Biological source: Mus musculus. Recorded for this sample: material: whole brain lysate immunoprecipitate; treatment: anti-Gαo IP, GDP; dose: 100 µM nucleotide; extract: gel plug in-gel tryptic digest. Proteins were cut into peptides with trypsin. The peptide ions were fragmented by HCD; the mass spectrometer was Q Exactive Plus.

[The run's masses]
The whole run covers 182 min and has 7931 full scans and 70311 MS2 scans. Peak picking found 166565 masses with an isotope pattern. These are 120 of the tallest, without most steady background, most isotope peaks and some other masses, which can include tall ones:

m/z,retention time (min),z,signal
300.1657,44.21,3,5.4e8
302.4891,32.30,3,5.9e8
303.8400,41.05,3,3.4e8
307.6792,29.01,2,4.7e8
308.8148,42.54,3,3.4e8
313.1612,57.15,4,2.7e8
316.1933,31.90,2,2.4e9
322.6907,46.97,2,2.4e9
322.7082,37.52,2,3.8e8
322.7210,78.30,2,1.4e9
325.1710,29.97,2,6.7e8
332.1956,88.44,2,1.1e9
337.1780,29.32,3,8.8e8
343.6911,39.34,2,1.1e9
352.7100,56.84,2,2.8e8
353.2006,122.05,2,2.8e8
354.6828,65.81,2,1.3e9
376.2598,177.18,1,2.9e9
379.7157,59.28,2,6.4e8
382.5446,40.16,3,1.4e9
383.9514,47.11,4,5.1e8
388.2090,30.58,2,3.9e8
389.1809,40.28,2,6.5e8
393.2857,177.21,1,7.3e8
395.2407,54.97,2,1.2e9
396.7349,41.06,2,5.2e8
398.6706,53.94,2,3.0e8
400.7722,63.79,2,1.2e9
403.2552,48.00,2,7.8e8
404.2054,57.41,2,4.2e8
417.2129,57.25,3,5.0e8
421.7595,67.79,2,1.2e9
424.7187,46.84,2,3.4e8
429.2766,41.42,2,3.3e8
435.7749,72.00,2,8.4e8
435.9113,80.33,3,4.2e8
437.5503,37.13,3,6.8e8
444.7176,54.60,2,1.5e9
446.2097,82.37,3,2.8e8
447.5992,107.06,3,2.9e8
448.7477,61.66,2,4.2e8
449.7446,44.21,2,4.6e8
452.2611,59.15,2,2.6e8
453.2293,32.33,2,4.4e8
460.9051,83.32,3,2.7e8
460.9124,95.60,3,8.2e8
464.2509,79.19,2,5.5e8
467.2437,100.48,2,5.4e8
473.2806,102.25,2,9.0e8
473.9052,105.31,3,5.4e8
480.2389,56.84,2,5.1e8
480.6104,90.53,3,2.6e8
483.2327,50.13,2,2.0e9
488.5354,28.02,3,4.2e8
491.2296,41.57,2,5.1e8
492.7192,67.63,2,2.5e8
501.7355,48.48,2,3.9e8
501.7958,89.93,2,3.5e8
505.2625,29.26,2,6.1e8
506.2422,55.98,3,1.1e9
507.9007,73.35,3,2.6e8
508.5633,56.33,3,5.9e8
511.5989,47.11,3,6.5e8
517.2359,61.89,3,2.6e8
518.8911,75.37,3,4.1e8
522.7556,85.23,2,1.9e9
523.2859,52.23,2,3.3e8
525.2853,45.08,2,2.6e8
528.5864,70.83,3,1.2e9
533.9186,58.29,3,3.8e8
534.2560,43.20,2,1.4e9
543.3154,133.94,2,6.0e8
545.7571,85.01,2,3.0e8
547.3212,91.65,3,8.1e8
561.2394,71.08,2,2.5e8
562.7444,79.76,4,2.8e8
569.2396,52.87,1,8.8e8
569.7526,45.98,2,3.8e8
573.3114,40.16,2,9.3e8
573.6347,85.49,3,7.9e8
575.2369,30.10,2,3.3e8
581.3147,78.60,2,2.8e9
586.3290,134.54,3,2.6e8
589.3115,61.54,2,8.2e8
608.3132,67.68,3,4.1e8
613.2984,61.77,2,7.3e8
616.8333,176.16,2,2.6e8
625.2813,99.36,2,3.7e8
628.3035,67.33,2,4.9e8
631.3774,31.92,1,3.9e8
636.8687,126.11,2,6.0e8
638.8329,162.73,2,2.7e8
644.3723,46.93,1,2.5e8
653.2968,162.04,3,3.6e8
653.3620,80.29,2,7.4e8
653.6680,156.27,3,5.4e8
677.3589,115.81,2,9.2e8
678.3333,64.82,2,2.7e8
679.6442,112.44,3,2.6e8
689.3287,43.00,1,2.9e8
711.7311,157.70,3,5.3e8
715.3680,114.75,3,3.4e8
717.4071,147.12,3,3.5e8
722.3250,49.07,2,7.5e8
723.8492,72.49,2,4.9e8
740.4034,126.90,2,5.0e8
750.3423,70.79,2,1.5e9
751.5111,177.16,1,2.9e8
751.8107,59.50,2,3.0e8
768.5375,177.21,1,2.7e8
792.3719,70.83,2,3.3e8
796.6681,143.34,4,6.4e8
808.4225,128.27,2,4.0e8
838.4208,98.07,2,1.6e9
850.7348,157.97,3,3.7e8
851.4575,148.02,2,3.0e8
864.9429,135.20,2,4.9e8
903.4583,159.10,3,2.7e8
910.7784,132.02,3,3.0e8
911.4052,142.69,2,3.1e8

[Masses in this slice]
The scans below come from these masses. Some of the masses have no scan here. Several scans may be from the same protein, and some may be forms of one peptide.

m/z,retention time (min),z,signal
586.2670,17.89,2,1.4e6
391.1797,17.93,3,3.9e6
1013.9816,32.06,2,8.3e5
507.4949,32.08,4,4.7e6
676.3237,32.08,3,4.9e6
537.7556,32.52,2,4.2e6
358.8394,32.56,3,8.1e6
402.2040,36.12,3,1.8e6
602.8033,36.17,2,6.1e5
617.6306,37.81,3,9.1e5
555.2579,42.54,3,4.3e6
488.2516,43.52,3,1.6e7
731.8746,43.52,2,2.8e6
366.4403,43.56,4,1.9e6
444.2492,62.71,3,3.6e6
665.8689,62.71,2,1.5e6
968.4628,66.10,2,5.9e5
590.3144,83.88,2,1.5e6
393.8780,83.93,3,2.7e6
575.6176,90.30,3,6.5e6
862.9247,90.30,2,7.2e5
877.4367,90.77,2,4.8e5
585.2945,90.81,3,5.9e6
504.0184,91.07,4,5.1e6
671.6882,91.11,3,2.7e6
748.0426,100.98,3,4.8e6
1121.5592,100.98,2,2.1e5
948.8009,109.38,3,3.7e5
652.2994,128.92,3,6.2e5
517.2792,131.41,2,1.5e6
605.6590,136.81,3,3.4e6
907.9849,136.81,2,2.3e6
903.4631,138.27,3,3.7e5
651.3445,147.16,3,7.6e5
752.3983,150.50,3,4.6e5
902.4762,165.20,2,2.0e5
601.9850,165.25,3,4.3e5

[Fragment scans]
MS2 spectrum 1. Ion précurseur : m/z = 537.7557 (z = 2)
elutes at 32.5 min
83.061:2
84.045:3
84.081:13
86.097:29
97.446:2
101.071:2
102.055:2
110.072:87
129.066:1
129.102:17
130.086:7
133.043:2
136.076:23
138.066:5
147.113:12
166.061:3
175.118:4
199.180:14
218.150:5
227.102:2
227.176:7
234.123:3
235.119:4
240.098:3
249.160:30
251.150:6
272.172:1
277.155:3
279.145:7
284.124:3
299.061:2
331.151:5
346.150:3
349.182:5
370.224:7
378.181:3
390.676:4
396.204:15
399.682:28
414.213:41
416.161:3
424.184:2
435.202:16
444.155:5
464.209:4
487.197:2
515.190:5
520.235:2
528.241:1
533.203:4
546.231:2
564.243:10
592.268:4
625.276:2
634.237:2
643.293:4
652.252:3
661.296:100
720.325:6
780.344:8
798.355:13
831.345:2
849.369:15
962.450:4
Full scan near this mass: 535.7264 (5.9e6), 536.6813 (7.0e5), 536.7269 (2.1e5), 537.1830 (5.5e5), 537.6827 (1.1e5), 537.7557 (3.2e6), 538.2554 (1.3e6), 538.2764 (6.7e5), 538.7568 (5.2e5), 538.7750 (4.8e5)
Candidates: {"YIHPEGC[+57.0215]AK": 0.99}
What each peak is: [(84.045, "Imm-E-H2O"), (84.081, "Imm-K-NH3"), (86.097, "Imm-L/I"), (102.055, "Imm-E"), (110.072, "Imm-H"), (129.102, "y1-H2O"), (130.086, "y1-NH3"), (133.043, "Imm-C(cam)"), (136.076, "Imm-Y"), (147.113, "y1"), (218.150, "y2"), (227.102, "int(PE)"), (235.119, "int(HP)"), (249.160, "a2"), (251.150, "int(IH)"), (277.155, "b2"), (284.124, "int(PEG)"), (331.151, "y6++"), (378.181, "y3"), (390.676, "y7-H2O++"), (396.204, "b3-H2O"), (399.682, "y7++"), (414.213, "b3"), (435.202, "y4"), (444.155, "int(PEGC[+57.0215])"), (515.190, "int(PEGC[+57.0215]A)"), (546.231, "y5-H2O"), (564.243, "y5"), (661.296, "y6"), (780.344, "y7-H2O"), (798.355, "y7")]

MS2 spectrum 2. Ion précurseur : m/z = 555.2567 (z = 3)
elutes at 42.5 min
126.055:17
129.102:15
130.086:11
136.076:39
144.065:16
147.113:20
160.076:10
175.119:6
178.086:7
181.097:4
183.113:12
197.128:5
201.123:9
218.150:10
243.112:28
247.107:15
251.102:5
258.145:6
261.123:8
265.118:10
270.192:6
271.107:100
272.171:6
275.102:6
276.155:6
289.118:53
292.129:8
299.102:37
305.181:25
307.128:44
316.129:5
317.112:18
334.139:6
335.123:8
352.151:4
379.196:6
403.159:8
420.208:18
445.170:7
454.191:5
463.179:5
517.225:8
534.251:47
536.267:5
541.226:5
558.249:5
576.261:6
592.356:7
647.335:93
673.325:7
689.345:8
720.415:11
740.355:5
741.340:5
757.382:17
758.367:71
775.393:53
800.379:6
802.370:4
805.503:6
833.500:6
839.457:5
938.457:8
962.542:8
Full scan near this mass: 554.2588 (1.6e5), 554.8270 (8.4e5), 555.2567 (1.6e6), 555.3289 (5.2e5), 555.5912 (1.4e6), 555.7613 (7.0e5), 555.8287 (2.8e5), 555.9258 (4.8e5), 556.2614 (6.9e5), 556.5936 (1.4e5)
Candidates: {"EVDYQNLEHSHHR": 0.75}
What each peak is: [(136.076, "Imm-Y"), (175.119, "y1"), (201.123, "a2"), (536.267, "y4"), (673.325, "y5"), (802.370, "y6")]

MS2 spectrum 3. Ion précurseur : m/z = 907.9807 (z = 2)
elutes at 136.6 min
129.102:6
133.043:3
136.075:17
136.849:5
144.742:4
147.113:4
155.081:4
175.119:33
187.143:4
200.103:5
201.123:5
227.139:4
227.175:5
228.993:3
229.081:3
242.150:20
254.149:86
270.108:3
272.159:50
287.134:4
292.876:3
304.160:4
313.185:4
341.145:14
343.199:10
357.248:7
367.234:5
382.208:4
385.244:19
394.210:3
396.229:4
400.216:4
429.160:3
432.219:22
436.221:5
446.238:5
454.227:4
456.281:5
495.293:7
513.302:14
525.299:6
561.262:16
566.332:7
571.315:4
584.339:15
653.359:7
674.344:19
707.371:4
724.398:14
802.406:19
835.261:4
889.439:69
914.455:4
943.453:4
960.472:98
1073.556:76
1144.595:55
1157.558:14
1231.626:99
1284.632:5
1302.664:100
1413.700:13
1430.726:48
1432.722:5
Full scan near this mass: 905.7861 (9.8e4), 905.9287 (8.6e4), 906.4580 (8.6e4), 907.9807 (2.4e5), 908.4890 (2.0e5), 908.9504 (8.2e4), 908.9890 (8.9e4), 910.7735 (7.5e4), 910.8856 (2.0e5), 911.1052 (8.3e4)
Candidates: {"ASLLQASALASQLEQER": 0.99}
What each peak is: [(175.119, "y1"), (200.103, "int(QA)"), (201.123, "int(SL)"), (227.175, "int(LL)"), (242.150, "int(LQ)"), (254.149, "b3-H2O"), (272.159, "b3"), (287.134, "y2-NH3"), (304.160, "y2"), (313.185, "int(LQA)"), (343.199, "int(ASAL)"), (357.248, "a4"), (367.234, "b4-H2O"), (385.244, "b4"), (400.216, "int(LQAS)"), (432.219, "y3"), (495.293, "b5-H2O"), (513.302, "b5"), (561.262, "y4"), (566.332, "b6-H2O"), (584.339, "b6"), (653.359, "b7-H2O"), (674.344, "y5"), (724.398, "b8-H2O"), (802.406, "y6"), (889.439, "y7"), (943.453, "y8-NH3"), (960.472, "y8"), (1073.556, "y9"), (1144.595, "y10"), (1231.626, "y11"), (1302.664, "y12"), (1413.700, "y13-NH3"), (1430.726, "y13")]

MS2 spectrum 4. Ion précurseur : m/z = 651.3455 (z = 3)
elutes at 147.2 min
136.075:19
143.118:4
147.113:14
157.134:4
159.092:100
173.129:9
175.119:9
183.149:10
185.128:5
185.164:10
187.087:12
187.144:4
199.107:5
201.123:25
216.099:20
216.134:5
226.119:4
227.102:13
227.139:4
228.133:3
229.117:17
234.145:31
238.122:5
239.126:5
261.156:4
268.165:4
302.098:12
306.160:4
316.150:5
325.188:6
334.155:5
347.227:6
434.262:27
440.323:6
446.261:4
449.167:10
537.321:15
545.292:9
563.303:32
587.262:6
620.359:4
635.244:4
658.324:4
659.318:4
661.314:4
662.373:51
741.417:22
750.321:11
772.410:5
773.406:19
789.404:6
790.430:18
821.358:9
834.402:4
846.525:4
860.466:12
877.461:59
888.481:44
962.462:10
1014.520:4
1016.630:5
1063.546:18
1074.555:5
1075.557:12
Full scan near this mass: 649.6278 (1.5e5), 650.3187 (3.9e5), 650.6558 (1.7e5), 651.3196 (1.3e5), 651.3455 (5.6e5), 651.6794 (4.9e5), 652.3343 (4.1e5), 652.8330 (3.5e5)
Candidates: {"KVLVN[+0.9840]GEFWSQVESLSK selected as M+1": 0.90}
What each peak is: [(147.113, "y1"), (159.092, "Imm-W"), (173.129, "int(SL-CO)"), (201.123, "int(SL)"), (216.099, "int(SQ)"), (216.134, "y2-H2O"), (228.133, "int(QV)"), (229.117, "int(VE)"), (234.145, "y2"), (302.098, "int(N[+0.9840]GE)"), (306.160, "int(FW-CO)"), (316.150, "int(VES)"), (334.155, "int(FW)"), (347.227, "y3"), (434.262, "y4"), (440.323, "b4"), (449.167, "int(N[+0.9840]GEF)"), (545.292, "y5-H2O"), (563.303, "y5"), (662.373, "y6"), (741.417, "b7"), (773.406, "y7-NH3"), (790.430, "y7"), (877.461, "y8"), (888.481, "b8"), (1063.546, "y9"), (1074.555, "b9"), (1075.557, "b9 iso1")]

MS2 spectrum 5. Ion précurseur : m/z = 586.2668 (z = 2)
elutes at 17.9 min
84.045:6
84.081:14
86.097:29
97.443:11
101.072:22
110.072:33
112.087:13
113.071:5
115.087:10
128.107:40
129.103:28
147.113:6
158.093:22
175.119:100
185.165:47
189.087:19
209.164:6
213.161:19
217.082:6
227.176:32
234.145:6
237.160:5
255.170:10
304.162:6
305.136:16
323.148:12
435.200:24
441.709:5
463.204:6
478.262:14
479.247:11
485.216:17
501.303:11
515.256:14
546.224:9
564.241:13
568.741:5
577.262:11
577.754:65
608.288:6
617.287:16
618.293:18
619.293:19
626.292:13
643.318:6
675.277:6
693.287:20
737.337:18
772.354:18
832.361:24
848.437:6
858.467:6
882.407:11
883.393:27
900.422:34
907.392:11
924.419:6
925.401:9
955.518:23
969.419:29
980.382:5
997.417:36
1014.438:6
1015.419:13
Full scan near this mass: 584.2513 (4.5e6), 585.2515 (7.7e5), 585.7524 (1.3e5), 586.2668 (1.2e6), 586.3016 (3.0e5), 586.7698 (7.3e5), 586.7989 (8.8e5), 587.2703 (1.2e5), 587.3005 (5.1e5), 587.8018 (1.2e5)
Candidates: {"NAHREEMER": 0.99}
What each peak is: [(84.045, "Imm-E-H2O"), (110.072, "Imm-H"), (112.087, "Imm-R-NH3"), (158.093, "a2"), (175.119, "y1"), (304.162, "y2"), (305.136, "b3-H2O"), (323.148, "b3"), (435.200, "y3"), (479.247, "b4"), (485.216, "y7-NH3++"), (564.241, "y4"), (577.262, "precursor-H2O++"), (577.754, "precursor-NH3++"), (608.288, "b5"), (675.277, "y5-H2O"), (693.287, "y5"), (737.337, "b6"), (832.361, "y6-NH3"), (969.419, "y7-NH3"), (980.382, "b8-NH3"), (997.417, "b8")]

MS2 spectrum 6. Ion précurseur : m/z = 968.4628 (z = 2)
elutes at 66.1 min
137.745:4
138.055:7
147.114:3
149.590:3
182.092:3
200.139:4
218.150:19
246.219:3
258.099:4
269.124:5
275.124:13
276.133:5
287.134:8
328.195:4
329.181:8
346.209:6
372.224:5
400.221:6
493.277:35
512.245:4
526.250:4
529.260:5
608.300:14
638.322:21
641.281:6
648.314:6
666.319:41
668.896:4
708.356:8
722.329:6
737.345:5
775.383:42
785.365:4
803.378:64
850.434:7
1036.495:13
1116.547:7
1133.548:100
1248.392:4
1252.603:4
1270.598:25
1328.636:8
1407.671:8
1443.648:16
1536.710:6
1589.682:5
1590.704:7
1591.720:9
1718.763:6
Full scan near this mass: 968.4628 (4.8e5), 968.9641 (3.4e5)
Candidates: {"ATNIEHHPGELEDFQAK": 0.99}
What each peak is: [(147.114, "y1"), (200.139, "y2-H2O"), (218.150, "y2"), (269.124, "b3-H2O"), (275.124, "int(HH)"), (276.133, "int(FQ)"), (287.134, "b3"), (328.195, "y3-H2O"), (329.181, "y3-NH3"), (346.209, "y3"), (372.224, "a4"), (400.221, "b4"), (493.277, "y4"), (526.250, "int(PGELE)"), (529.260, "b5"), (608.300, "y5"), (638.322, "a6"), (641.281, "int(PGELED)"), (648.314, "b6-H2O"), (666.319, "b6"), (722.329, "b13++"), (737.345, "y6"), (775.383, "a7"), (785.365, "b7-H2O"), (803.378, "b7"), (850.434, "y7"), (1036.495, "y9"), (1133.548, "y10"), (1252.603, "y11-H2O"), (1270.598, "y11"), (1328.636, "b12"), (1407.671, "y12"), (1443.648, "b13"), (1536.710, "y13"), (1590.704, "b14"), (1591.720, "b14 iso1"), (1718.763, "b15")]

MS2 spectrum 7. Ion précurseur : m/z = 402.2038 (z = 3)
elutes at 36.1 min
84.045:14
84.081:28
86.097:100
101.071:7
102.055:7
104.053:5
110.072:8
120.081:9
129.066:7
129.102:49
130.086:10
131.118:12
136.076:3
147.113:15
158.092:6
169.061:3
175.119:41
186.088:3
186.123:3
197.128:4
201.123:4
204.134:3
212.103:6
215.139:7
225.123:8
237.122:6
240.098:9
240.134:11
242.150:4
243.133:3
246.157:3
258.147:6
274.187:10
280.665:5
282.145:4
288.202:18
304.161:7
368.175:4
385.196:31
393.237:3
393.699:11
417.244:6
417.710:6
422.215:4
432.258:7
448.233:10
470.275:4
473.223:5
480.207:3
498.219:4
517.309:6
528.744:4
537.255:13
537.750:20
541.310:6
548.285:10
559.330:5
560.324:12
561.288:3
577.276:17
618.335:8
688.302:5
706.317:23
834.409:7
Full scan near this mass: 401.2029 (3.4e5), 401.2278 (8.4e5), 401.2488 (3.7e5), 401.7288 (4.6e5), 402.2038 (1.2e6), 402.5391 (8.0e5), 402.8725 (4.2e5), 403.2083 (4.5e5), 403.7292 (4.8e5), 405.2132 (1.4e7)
Candidates: {"LQEKEEC[+57.0215]LR": 0.99}
What each peak is: [(84.045, "Imm-E-H2O"), (84.081, "Imm-K-NH3"), (86.097, "Imm-L/I"), (101.071, "Imm-Q"), (102.055, "Imm-E"), (158.092, "y1-NH3"), (175.119, "y1"), (225.123, "b2-NH3"), (240.134, "int(EK-H2O)"), (242.150, "b2"), (258.147, "int(EK)"), (288.202, "y2"), (417.710, "y6++"), (448.233, "y3"), (473.223, "y7-H2O++"), (537.255, "y8-H2O++"), (537.750, "y8-NH3++"), (577.276, "y4"), (688.302, "y5-H2O"), (706.317, "y5"), (834.409, "y6")]

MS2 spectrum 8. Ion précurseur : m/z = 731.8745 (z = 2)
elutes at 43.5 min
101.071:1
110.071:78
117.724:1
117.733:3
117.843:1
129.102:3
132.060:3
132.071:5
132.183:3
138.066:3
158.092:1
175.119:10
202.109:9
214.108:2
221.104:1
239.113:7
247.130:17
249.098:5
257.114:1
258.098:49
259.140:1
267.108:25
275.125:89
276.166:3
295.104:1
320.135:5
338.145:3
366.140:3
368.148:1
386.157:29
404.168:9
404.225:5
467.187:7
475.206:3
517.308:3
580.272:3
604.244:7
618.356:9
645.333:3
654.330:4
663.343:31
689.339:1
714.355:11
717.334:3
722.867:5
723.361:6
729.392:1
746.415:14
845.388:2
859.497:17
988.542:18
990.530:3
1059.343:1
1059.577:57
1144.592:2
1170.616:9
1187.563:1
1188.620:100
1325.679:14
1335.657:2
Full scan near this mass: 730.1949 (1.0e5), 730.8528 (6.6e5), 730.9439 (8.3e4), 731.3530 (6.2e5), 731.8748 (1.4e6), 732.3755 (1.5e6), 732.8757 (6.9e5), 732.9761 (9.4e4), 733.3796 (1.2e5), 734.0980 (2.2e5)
Candidates: {"HHEAEIQTLQTR": 0.99}
What each peak is: [(101.071, "Imm-Q"), (110.071, "Imm-H"), (158.092, "y1-NH3"), (175.119, "y1"), (239.113, "int(HE-CO)"), (247.130, "a2"), (249.098, "int(HE-H2O)"), (257.114, "b2-H2O"), (259.140, "y2-NH3"), (267.108, "int(HE)"), (275.125, "b2"), (276.166, "y2"), (320.135, "int(HEA-H2O)"), (338.145, "int(HEA)"), (386.157, "b3-H2O"), (404.168, "b3"), (404.225, "y3"), (467.187, "int(HEAE)"), (475.206, "b4"), (517.308, "y4"), (604.244, "b5"), (618.356, "y5"), (663.343, "y11++"), (689.339, "a6"), (717.334, "b6"), (722.867, "precursor-H2O++"), (723.361, "precursor-NH3++"), (729.392, "y6-NH3"), (746.415, "y6"), (845.388, "b7"), (859.497, "y7"), (988.542, "y8"), (1059.577, "y9"), (1170.616, "y10-H2O"), (1188.620, "y10"), (1325.679, "y11")]

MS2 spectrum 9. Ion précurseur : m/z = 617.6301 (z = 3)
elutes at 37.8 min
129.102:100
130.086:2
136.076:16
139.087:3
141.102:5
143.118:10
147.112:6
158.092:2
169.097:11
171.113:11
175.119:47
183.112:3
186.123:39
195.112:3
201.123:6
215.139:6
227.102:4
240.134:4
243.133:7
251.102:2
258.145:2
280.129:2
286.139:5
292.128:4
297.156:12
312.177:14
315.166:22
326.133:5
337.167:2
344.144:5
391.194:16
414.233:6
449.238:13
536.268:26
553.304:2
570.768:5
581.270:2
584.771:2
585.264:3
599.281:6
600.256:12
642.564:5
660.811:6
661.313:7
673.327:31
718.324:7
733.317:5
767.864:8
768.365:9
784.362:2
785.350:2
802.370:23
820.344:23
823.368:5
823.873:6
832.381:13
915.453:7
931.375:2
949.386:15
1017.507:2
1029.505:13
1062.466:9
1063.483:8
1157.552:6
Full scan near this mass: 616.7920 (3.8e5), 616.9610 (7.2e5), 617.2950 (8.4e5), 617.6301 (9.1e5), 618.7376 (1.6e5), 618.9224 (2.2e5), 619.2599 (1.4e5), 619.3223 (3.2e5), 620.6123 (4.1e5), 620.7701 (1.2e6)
Candidates: {"GKEVDYQNLEHSHHR selected as M+2": 0.99}
What each peak is: [(136.076, "Imm-Y"), (158.092, "y1-NH3"), (169.097, "b2-NH3"), (175.119, "y1"), (186.123, "b2"), (215.139, "int(LE-CO)"), (240.134, "int(KE-H2O)"), (243.133, "int(LE)"), (258.145, "int(KE)"), (292.128, "int(YQ)"), (297.156, "b3-H2O"), (312.177, "y2"), (315.166, "b3"), (326.133, "int(EVD-H2O)"), (337.167, "y5++"), (344.144, "int(EVD)"), (414.233, "b4"), (449.238, "y3"), (536.268, "y4"), (570.768, "y9-NH3++"), (660.811, "y10++"), (661.313, "y10++ iso1"), (673.327, "y5"), (718.324, "y11++"), (767.864, "y12++"), (768.365, "y12++ iso1"), (784.362, "y6-H2O"), (785.350, "y6-NH3"), (802.370, "y6"), (823.873, "y13-NH3++"), (832.381, "y13++"), (915.453, "y7"), (1029.505, "y8"), (1157.552, "y9")]

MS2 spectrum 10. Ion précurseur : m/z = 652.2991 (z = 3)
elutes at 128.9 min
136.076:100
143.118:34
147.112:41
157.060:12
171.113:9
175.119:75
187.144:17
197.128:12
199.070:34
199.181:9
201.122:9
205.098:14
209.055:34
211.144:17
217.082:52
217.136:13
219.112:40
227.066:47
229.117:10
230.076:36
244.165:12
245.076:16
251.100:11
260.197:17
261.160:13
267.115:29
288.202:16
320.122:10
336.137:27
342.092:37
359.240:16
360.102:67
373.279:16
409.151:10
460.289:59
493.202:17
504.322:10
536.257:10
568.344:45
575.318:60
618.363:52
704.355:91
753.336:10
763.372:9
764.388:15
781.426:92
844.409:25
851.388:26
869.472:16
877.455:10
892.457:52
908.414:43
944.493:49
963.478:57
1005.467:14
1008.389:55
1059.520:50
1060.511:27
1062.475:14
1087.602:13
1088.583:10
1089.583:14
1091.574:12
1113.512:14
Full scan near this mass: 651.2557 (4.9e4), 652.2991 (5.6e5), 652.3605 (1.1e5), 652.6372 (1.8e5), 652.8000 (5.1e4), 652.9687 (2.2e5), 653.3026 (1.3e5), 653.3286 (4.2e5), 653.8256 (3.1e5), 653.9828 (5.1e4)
Candidates: {"FGMLDTIDGPGM[+15.9949]EDTALR": 0.99}
What each peak is: [(175.119, "y1"), (205.098, "b2"), (288.202, "y2"), (336.137, "b3"), (359.240, "y3"), (460.289, "y4"), (575.318, "y5"), (704.355, "y6"), (844.409, "y8-CH4SO"), (851.388, "y7"), (908.414, "y8"), (1005.467, "y9"), (1062.475, "y10"), (1113.512, "y11-CH4SO")]

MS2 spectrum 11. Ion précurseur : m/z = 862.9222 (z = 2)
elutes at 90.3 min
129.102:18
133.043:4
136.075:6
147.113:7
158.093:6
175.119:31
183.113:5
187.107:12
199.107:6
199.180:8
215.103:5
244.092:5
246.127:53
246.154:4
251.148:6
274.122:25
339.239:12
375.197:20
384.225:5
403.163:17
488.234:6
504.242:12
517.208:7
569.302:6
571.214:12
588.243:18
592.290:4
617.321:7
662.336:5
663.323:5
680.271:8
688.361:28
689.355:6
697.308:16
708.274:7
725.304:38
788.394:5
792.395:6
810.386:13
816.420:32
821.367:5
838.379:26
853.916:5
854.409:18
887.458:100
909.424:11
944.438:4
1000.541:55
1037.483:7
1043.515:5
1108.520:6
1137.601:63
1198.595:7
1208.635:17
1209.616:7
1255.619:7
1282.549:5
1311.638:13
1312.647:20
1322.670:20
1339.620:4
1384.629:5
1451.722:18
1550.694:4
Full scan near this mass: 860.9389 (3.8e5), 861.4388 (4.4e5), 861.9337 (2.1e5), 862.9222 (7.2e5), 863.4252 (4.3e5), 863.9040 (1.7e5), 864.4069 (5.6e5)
Candidates: {"C[+57.0215]LENAHLAQALEAER": 0.99}
What each peak is: [(133.043, "a1"), (158.093, "y1-NH3"), (175.119, "y1"), (244.092, "int(EN)"), (246.127, "a2"), (251.148, "int(HL)"), (274.122, "b2"), (375.197, "y3"), (384.225, "int(LAQA)"), (403.163, "b3"), (504.242, "y4"), (517.208, "b4"), (569.302, "y10++"), (571.214, "b5-NH3"), (588.243, "b5"), (617.321, "y5"), (688.361, "y6"), (697.308, "a6"), (708.274, "b6-NH3"), (725.304, "b6"), (816.420, "y7"), (821.367, "b7-NH3"), (838.379, "b7"), (853.916, "precursor-H2O++"), (854.409, "precursor-NH3++"), (887.458, "y8"), (909.424, "b8"), (1000.541, "y9"), (1037.483, "b9"), (1108.520, "b10"), (1137.601, "y10"), (1208.635, "y11"), (1322.670, "y12"), (1451.722, "y13")]

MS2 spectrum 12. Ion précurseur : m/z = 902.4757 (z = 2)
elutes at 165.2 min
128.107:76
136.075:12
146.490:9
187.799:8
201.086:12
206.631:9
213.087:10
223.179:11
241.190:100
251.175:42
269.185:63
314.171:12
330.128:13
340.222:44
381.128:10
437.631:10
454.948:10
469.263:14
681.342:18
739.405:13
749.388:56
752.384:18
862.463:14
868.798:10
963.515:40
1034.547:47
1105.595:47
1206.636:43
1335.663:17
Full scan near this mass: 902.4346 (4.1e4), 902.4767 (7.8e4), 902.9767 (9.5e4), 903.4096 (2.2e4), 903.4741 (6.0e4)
Candidates: {"[+42.0106]-LLAEETAATISAIEAMK": 0.85}
What each peak is: [(128.107, "a1"), (201.086, "int(AE)"), (241.190, "a2"), (251.175, "b2-H2O"), (269.185, "b2"), (314.171, "int(LAE)"), (330.128, "int(AEE)"), (340.222, "b3"), (469.263, "b4"), (681.342, "b6-H2O"), (749.388, "y7"), (752.384, "b7-H2O"), (862.463, "y8"), (963.515, "y9"), (1034.547, "y10"), (1105.595, "y11"), (1206.636, "y12"), (1335.663, "y13")]

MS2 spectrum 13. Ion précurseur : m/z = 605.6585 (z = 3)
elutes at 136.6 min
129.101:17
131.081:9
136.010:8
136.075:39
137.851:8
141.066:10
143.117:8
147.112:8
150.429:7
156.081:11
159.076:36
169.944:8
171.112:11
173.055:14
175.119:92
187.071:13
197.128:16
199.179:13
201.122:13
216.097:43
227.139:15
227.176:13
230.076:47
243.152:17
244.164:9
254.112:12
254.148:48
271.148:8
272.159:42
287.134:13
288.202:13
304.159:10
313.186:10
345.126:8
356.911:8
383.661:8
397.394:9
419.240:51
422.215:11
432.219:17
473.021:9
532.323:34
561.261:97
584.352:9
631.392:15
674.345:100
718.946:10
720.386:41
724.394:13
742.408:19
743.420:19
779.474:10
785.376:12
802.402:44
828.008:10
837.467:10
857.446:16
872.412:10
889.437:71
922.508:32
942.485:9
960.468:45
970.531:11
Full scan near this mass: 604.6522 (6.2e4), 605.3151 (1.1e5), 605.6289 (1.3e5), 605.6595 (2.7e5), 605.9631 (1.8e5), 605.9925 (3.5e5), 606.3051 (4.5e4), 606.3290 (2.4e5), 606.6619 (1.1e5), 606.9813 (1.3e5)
Same neutral mass as scan 3, at another charge and at about the same time. The peaks in common include that scan's y1, y2, y3, y4, y5, y6, y7 and y8.
Candidates: {"ASLLQASALASQLEQER": 0.99}
What each peak is: [(131.081, "a2"), (141.066, "b2-H2O"), (159.076, "b2"), (175.119, "y1"), (199.179, "int(LL-CO)"), (201.122, "int(SL)"), (216.097, "int(SQ)"), (227.176, "int(LL)"), (244.164, "a3"), (254.148, "b3-H2O"), (272.159, "b3"), (287.134, "y2-NH3"), (304.159, "y2"), (313.186, "int(LQA)"), (432.219, "y3"), (561.261, "y4"), (674.345, "y5"), (724.394, "b8-H2O"), (742.408, "b8"), (785.376, "y6-NH3"), (802.402, "y6"), (872.412, "y7-NH3"), (889.437, "y7"), (960.468, "y8")]

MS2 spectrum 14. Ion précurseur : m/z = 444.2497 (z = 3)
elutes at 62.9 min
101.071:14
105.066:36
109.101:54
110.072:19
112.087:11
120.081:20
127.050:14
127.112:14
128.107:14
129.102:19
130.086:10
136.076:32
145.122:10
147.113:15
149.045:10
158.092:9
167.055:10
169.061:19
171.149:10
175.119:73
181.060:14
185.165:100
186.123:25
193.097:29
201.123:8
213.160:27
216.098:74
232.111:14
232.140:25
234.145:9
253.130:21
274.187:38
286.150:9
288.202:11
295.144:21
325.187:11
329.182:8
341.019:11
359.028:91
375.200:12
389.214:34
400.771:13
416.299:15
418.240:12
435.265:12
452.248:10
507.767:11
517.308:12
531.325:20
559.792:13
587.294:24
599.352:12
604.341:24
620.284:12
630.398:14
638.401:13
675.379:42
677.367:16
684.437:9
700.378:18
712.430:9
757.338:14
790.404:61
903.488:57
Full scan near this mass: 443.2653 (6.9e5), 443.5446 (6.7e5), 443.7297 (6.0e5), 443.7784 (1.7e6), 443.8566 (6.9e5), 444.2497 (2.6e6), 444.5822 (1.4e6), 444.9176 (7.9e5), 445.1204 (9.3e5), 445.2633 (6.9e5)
Candidates: {"VLSQLDASVKDR": 0.99}
What each peak is: [(101.071, "Imm-Q"), (112.087, "Imm-R-NH3"), (158.092, "y1-NH3"), (175.119, "y1"), (185.165, "a2"), (213.160, "b2"), (329.182, "int(LSQ)"), (418.240, "y3"), (452.248, "y8++"), (507.767, "y9-NH3++"), (517.308, "y4"), (559.792, "y10++"), (604.341, "y5"), (675.379, "y6"), (790.404, "y7"), (903.488, "y8")]

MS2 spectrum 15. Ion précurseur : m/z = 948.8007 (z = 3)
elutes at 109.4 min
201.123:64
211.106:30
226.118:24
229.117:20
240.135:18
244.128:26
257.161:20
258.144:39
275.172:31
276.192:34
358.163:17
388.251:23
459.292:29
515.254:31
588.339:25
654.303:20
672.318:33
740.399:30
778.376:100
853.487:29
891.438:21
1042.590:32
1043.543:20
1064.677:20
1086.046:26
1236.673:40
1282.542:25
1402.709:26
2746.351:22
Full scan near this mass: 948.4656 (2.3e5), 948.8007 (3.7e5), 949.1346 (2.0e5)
Candidates: {"EVEDKASAYEDQLQGHVQQVEALQK selected as M+2": 0.90}
What each peak is: [(201.123, "a2"), (211.106, "b2-H2O"), (229.117, "b2"), (244.128, "int(DK)"), (257.161, "y2-H2O"), (258.144, "y2-NH3"), (275.172, "y2"), (358.163, "b3"), (388.251, "y3"), (459.292, "y4"), (588.339, "y5"), (654.303, "b6-H2O"), (672.318, "b6"), (1042.590, "y9"), (1086.046, "y19++"), (1236.673, "y11")]

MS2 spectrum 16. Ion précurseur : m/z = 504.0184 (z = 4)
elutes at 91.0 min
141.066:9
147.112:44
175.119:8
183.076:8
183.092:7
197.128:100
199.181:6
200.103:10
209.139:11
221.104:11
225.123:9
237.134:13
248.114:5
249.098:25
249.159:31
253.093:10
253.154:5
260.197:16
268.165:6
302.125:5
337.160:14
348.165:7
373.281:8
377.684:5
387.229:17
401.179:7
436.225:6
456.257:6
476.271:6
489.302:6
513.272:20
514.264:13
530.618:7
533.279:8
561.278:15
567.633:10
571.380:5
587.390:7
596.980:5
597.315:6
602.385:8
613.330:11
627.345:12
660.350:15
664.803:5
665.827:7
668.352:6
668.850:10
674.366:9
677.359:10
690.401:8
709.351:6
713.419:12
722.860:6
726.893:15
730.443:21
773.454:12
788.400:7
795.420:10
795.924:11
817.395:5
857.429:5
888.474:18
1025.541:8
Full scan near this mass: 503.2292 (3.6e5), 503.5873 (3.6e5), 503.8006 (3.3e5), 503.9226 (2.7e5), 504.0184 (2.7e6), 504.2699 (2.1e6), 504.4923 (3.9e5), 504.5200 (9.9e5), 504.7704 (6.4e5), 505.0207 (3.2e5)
Candidates: {"[-17.0265]-QLAQHVQSLHDERDLIK": 0.99}
What each peak is: [(147.112, "y1"), (197.128, "a2"), (200.103, "int(AQ)"), (209.139, "int(HV-CO)"), (225.123, "b2"), (237.134, "int(HV)"), (253.093, "int(HD)"), (260.197, "y2"), (268.165, "a3"), (337.160, "int(AQH)"), (373.281, "y3"), (387.229, "y6++"), (401.179, "int(DER)"), (436.225, "y7-NH3++"), (513.272, "y8++"), (514.264, "int(ERDL)"), (530.618, "y13+++"), (533.279, "a5"), (561.278, "b5"), (596.980, "y15+++"), (597.315, "y15+++ iso1"), (613.330, "y10++"), (660.350, "b6"), (668.352, "y11-H2O++"), (668.850, "y11-NH3++"), (677.359, "y11++"), (726.893, "y12++"), (773.454, "y6"), (788.400, "b7"), (795.420, "y13++"), (795.924, "y13++ iso1"), (857.429, "b8-H2O"), (888.474, "y7"), (1025.541, "y8")]

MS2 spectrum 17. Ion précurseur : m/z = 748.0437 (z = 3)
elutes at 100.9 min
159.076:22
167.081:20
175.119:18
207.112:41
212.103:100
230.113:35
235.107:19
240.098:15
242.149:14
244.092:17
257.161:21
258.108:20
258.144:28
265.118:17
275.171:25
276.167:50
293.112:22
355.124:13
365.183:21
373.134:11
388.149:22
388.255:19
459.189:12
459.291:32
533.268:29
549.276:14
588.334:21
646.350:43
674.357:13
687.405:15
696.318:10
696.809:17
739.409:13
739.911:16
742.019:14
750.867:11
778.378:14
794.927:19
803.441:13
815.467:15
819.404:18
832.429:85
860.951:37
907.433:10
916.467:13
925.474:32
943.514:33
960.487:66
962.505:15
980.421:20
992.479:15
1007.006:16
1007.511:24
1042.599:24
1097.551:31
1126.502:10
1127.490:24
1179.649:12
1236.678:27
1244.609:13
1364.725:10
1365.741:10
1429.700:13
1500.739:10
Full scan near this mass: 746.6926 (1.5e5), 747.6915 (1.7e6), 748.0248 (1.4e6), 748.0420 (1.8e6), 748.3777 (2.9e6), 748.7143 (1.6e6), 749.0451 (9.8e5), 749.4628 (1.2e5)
Candidates: {"ASAYEDQLQGHVQQVEALQK": 0.99}
What each peak is: [(159.076, "b2"), (212.103, "b3-H2O"), (230.113, "b3"), (257.161, "y2-H2O"), (258.144, "y2-NH3"), (275.171, "y2"), (355.124, "int(EDQ-H2O)"), (373.134, "int(EDQ)"), (388.255, "y3"), (459.291, "y4"), (588.334, "y5"), (674.357, "y12-NH3++"), (687.405, "y6"), (739.409, "y13++"), (739.911, "y13++ iso1"), (794.927, "y14-NH3++"), (803.441, "y14++"), (815.467, "y7"), (860.951, "y15++"), (916.467, "y16-H2O++"), (925.474, "y16++"), (943.514, "y8"), (1007.006, "y17++"), (1007.511, "y17++ iso1"), (1179.649, "y10"), (1236.678, "y11"), (1364.725, "y12")]

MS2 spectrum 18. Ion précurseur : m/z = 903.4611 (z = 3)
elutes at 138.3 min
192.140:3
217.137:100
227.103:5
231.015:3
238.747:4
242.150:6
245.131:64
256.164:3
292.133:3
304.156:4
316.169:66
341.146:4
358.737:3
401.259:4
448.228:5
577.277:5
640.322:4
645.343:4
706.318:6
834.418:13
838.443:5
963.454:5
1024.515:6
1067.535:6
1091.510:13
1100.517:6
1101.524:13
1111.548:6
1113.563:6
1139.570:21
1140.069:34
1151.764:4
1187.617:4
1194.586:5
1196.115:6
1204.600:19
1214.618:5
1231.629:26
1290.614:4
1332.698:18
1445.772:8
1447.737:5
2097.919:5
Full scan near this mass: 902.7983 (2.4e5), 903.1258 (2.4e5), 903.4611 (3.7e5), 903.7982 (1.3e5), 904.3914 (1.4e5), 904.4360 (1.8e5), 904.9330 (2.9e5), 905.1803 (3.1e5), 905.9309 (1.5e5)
Candidates: {"MIALGSSLEETEIKLQEKEEC[+57.0215]LR selected as M+2": 0.99}
What each peak is: [(217.137, "a2"), (242.150, "int(LQ)"), (245.131, "b2"), (316.169, "b3"), (448.228, "y3"), (577.277, "y4"), (706.318, "y5"), (834.418, "y6"), (838.443, "y13++"), (963.454, "y7"), (1067.535, "y17++"), (1091.510, "y8"), (1139.570, "y19++"), (1140.069, "y19++ iso1"), (1187.617, "y20-NH3++"), (1196.115, "y20++"), (1204.600, "y9"), (1231.629, "y21++"), (1332.698, "y10"), (1445.772, "y11")]

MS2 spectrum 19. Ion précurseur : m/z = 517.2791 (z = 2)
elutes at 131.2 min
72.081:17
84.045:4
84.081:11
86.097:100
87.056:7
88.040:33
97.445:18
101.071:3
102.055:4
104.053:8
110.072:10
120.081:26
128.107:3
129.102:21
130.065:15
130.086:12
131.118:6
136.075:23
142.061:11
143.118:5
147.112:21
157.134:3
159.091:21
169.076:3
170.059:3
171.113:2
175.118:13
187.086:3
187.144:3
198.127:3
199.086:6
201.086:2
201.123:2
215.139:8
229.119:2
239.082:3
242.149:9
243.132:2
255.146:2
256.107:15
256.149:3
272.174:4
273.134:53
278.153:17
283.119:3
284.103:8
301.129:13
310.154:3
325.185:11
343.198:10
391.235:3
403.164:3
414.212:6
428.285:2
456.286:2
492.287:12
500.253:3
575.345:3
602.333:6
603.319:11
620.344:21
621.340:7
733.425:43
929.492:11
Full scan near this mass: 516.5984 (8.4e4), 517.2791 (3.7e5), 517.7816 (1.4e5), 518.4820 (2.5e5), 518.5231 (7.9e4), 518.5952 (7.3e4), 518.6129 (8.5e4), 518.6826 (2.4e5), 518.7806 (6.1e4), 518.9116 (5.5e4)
Candidates: {"NWIQTIMK": 0.99}
What each peak is: [(84.045, "Imm-Q-NH3"), (84.081, "Imm-K-NH3"), (86.097, "Imm-L/I"), (87.056, "a1"), (101.071, "Imm-Q"), (104.053, "Imm-M"), (129.102, "y1-H2O"), (130.086, "y1-NH3"), (147.112, "y1"), (159.091, "Imm-W"), (187.144, "int(TI-CO)"), (215.139, "int(TI)"), (242.149, "int(IQ)"), (273.134, "a2"), (278.153, "y2"), (283.119, "b2-H2O"), (284.103, "b2-NH3"), (301.129, "b2"), (325.185, "int(IQT-H2O)"), (343.198, "int(IQT)"), (391.235, "y3"), (414.212, "b3"), (492.287, "y4"), (602.333, "y5-H2O"), (603.319, "y5-NH3"), (620.344, "y5"), (733.425, "y6")]

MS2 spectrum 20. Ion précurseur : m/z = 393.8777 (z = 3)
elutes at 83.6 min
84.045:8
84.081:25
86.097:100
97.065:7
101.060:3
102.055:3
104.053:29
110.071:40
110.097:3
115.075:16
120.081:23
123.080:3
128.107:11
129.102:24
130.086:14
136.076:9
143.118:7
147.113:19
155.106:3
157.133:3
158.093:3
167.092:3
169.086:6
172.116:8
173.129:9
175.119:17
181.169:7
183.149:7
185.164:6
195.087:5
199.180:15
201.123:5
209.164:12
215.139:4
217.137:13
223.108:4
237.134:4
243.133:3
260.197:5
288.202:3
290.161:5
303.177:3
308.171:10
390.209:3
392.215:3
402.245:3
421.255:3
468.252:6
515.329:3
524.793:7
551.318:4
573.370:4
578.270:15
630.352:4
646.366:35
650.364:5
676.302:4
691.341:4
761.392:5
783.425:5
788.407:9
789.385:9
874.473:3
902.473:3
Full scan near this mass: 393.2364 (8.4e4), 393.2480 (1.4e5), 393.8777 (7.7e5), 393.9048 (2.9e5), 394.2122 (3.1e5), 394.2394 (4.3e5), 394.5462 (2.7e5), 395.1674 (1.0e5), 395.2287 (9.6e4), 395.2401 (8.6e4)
Candidates: {"MLEDRFQLK": 0.99}
What each peak is: [(84.045, "Imm-E-H2O"), (84.081, "Imm-K-NH3"), (86.097, "Imm-L/I"), (102.055, "Imm-E"), (104.053, "Imm-M"), (120.081, "Imm-F"), (129.102, "y1-H2O"), (130.086, "y1-NH3"), (147.113, "y1"), (217.137, "a2"), (260.197, "y2"), (468.252, "y7++"), (524.793, "y8++")]

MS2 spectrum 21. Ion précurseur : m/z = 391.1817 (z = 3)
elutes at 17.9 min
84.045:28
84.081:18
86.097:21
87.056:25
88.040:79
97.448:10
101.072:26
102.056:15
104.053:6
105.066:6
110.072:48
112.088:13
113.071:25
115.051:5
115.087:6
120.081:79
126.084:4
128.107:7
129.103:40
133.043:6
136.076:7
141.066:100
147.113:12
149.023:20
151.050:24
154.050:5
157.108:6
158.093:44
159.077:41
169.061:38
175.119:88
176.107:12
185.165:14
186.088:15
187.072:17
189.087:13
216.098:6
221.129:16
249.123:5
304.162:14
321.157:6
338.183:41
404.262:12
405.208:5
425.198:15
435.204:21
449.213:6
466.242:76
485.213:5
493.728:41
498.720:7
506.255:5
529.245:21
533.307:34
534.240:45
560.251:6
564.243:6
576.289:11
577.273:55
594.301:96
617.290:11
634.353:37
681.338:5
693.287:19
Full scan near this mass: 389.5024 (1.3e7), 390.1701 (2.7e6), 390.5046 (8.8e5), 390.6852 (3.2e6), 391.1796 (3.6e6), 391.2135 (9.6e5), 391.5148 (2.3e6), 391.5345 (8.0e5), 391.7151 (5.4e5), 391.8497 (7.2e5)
The same neutral mass as scan 5, at another charge and at about the same time. The peaks in common include that scan's y1, y2, y3, y4 and y5.
Candidates: {"NAHREEMER": 0.99}
What each peak is: [(84.045, "Imm-E-H2O"), (87.056, "a1"), (102.056, "Imm-E"), (104.053, "Imm-M"), (110.072, "Imm-H"), (112.088, "Imm-R-NH3"), (157.108, "y1-H2O"), (158.093, "a2"), (169.061, "b2-NH3"), (175.119, "y1"), (186.088, "b2"), (304.162, "y2"), (425.198, "y6++"), (435.204, "y3"), (485.213, "y7-NH3++"), (493.728, "y7++"), (529.245, "y8++"), (564.243, "y4"), (693.287, "y5")]

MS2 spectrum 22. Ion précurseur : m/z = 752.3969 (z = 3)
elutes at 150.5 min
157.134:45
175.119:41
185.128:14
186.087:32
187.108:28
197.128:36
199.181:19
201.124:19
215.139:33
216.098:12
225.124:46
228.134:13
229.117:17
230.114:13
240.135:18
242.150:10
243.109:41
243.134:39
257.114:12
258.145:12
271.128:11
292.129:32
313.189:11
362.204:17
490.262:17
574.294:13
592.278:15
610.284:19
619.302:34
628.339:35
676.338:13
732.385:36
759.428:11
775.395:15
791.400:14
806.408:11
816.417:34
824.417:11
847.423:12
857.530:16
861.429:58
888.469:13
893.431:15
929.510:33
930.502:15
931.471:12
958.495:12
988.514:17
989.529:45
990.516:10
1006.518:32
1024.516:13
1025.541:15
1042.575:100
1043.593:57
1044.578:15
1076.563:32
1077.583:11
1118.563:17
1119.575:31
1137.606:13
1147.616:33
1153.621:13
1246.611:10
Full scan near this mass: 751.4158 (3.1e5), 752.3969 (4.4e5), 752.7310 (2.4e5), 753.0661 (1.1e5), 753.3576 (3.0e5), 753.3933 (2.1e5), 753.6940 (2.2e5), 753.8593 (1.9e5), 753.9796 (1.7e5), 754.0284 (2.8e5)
Candidates: {"[+42.0106]-LSTHELTSLLEKELEQSQK": 0.55}
What each peak is: [(215.139, "a2"), (225.124, "b2-H2O"), (243.134, "b2"), (258.145, "y2-NH3"), (362.204, "y3"), (490.262, "y4"), (592.278, "b5-H2O"), (610.284, "b5"), (619.302, "y5"), (732.385, "y6"), (806.408, "b7-H2O"), (824.417, "b7"), (861.429, "y7"), (893.431, "b8-H2O"), (989.529, "y8"), (1006.518, "b9-H2O"), (1024.516, "b9"), (1118.563, "y9"), (1137.606, "b10")]

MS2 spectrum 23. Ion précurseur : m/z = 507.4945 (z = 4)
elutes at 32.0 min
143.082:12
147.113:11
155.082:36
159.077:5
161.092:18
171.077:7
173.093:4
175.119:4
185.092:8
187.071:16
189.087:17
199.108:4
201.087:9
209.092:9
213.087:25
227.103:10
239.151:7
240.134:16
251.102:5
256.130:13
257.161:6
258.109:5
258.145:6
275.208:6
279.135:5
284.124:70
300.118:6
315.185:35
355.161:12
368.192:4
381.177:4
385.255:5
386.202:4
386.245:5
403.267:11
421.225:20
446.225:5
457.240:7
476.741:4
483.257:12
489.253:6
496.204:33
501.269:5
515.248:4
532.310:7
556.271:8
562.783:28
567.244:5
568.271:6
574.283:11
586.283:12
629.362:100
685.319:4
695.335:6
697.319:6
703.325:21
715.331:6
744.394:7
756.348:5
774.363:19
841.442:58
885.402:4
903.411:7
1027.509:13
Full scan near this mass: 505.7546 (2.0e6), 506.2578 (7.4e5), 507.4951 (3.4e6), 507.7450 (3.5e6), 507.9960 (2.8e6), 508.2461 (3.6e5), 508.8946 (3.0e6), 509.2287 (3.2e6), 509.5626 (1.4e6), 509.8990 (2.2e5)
Candidates: {"STEKQEAEPGEPDPEQKK": 0.99}
What each peak is: [(147.113, "y1"), (155.082, "int(PG)"), (159.077, "int(GE-CO)"), (161.092, "a2"), (171.077, "b2-H2O"), (173.093, "int(EA-CO)"), (185.092, "int(PD-CO)"), (187.071, "int(GE)"), (189.087, "b2"), (199.108, "int(EP-CO)"), (201.087, "int(EA)"), (209.092, "int(EP-H2O)"), (213.087, "int(PD)"), (227.103, "int(EP)"), (257.161, "int(KQ)"), (258.109, "int(QE)"), (258.145, "y4-NH3++"), (275.208, "y2"), (279.135, "b5-NH3++"), (284.124, "int(EPG)"), (300.118, "b3-H2O"), (315.185, "y5++"), (355.161, "int(PEQ)"), (368.192, "int(EKQ-H2O)"), (381.177, "int(PGEP)"), (385.255, "y3-H2O"), (386.202, "int(EKQ)"), (403.267, "y3"), (421.225, "y7++"), (446.225, "b4"), (457.240, "int(KQEA)"), (476.741, "y8-H2O++"), (483.257, "int(PEQK)"), (496.204, "int(PGEPD)"), (515.248, "int(EKQE)"), (532.310, "y4"), (556.271, "b5-H2O"), (562.783, "y10++"), (567.244, "int(PDPEQ)"), (574.283, "b5"), (629.362, "y5"), (685.319, "b6-H2O"), (695.335, "int(PDPEQK)"), (703.325, "b6"), (744.394, "y6"), (756.348, "b7-H2O"), (774.363, "b7"), (841.442, "y7"), (885.402, "b8-H2O"), (903.411, "b8"), (1027.509, "y9")]

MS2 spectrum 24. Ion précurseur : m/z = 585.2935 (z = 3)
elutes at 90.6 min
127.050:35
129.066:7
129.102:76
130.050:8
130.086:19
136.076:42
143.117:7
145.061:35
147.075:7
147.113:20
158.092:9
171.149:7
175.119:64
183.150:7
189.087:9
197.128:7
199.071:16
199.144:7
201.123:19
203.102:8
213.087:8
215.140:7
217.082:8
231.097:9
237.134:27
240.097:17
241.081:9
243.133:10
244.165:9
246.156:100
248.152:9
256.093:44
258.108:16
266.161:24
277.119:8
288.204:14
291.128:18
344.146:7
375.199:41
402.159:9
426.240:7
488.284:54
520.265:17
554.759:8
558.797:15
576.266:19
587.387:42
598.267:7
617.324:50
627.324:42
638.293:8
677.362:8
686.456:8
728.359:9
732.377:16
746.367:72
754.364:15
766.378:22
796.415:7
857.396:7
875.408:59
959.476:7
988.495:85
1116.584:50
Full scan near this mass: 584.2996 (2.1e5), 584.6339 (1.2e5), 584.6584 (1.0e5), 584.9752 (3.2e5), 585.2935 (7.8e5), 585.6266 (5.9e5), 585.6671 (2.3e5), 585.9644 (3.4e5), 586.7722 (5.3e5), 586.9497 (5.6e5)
Candidates: {"GSEQVHKLEEELEAR": 0.99}
What each peak is: [(127.050, "b2-H2O"), (145.061, "b2"), (158.092, "y1-NH3"), (175.119, "y1"), (189.087, "int(SE-CO)"), (199.071, "int(SE-H2O)"), (215.140, "int(LE-CO)"), (217.082, "int(SE)"), (237.134, "int(VH)"), (240.097, "int(EQ-H2O)"), (243.133, "int(LE)"), (246.156, "y2"), (256.093, "b3-H2O"), (258.108, "int(EQ)"), (266.161, "int(HK)"), (375.199, "y3"), (402.159, "b4"), (488.284, "y4"), (558.797, "y9++"), (617.324, "y5"), (627.324, "y10++"), (638.293, "b6"), (728.359, "y6-H2O"), (732.377, "y12-NH3++"), (746.367, "y6"), (766.378, "b7"), (796.415, "y13-H2O++"), (857.396, "y7-H2O"), (875.408, "y7"), (988.495, "y8"), (1116.584, "y9")]

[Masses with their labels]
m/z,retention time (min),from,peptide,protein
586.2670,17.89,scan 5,NAHREEMER,Mprip
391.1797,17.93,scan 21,NAHREEMER,Mprip
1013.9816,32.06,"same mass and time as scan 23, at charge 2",STEKQEAEPGEPDPEQKK,Mprip
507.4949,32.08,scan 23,STEKQEAEPGEPDPEQKK,Mprip
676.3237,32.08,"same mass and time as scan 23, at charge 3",STEKQEAEPGEPDPEQKK,Mprip
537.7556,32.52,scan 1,YIHPEGC[+57.0215]AK,Mprip
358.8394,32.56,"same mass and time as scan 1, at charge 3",YIHPEGC[+57.0215]AK,Mprip
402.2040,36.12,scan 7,LQEKEEC[+57.0215]LR,Mprip
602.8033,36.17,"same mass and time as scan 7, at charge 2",LQEKEEC[+57.0215]LR,Mprip
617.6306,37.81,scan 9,GKEVDYQNLEHSHHR selected as M+2,Mprip
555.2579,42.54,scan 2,EVDYQNLEHSHHR (uncertain),"Mprip, if the peptide is right"
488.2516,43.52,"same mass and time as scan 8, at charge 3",HHEAEIQTLQTR,Mprip
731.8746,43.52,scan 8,HHEAEIQTLQTR,Mprip
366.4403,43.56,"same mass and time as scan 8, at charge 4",HHEAEIQTLQTR,Mprip
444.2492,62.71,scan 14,VLSQLDASVKDR,Mprip
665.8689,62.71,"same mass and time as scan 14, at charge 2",VLSQLDASVKDR,Mprip
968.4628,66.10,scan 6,ATNIEHHPGELEDFQAK,Mprip
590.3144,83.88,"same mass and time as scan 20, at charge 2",MLEDRFQLK,Mprip
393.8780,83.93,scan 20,MLEDRFQLK,Mprip
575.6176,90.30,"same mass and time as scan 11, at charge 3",C[+57.0215]LENAHLAQALEAER,Mprip
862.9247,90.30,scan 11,C[+57.0215]LENAHLAQALEAER,Mprip
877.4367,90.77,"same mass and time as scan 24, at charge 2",GSEQVHKLEEELEAR,Mprip
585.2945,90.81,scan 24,GSEQVHKLEEELEAR,Mprip
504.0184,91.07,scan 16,[-17.0265]-QLAQHVQSLHDERDLIK,Mprip
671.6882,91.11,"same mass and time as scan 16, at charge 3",[-17.0265]-QLAQHVQSLHDERDLIK,Mprip
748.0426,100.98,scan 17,ASAYEDQLQGHVQQVEALQK,Mprip
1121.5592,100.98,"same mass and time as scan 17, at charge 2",ASAYEDQLQGHVQQVEALQK,Mprip
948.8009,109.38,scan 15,EVEDKASAYEDQLQGHVQQVEALQK selected as M+2,Mprip
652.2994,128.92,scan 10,FGMLDTIDGPGM[+15.9949]EDTALR,Mprip
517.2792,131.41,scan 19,NWIQTIMK,Mprip
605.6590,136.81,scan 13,ASLLQASALASQLEQER,Mprip
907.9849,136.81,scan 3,ASLLQASALASQLEQER,Mprip
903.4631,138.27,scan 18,MIALGSSLEETEIKLQEKEEC[+57.0215]LR selected as M+2,Mprip
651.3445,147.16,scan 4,KVLVN[+0.9840]GEFWSQVESLSK selected as M+1,Mprip
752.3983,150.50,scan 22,[+42.0106]-LSTHELTSLLEKELEQSQK (uncertain),"Mprip, if the peptide is right"
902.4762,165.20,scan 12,[+42.0106]-LLAEETAATISAIEAMK,Mprip
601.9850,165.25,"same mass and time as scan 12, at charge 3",[+42.0106]-LLAEETAATISAIEAMK,Mprip

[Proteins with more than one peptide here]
- Scans 1, 3, 4, 5, 6, 7, 8, 9, 10, 11, 12, 13, 14, 15, 16, 17, 18, 19, 20, 21, 23 and 24: 20 peptides of Myosin phosphatase Rho-interacting protein (Mprip, Q5SWZ5). These scans cover residues 436-443, 473-490, 558-575, 739-750, 887-911, 920-934, 940-956, 982-996, 1040-1062, 1172-1180, 1275-1291, 1295-1311, 1464-1480, 1816-1827, 1840-1848, 1991-2016 and 2062-2076 of its 2269 residues. Scans 2 and 22 may belong here too.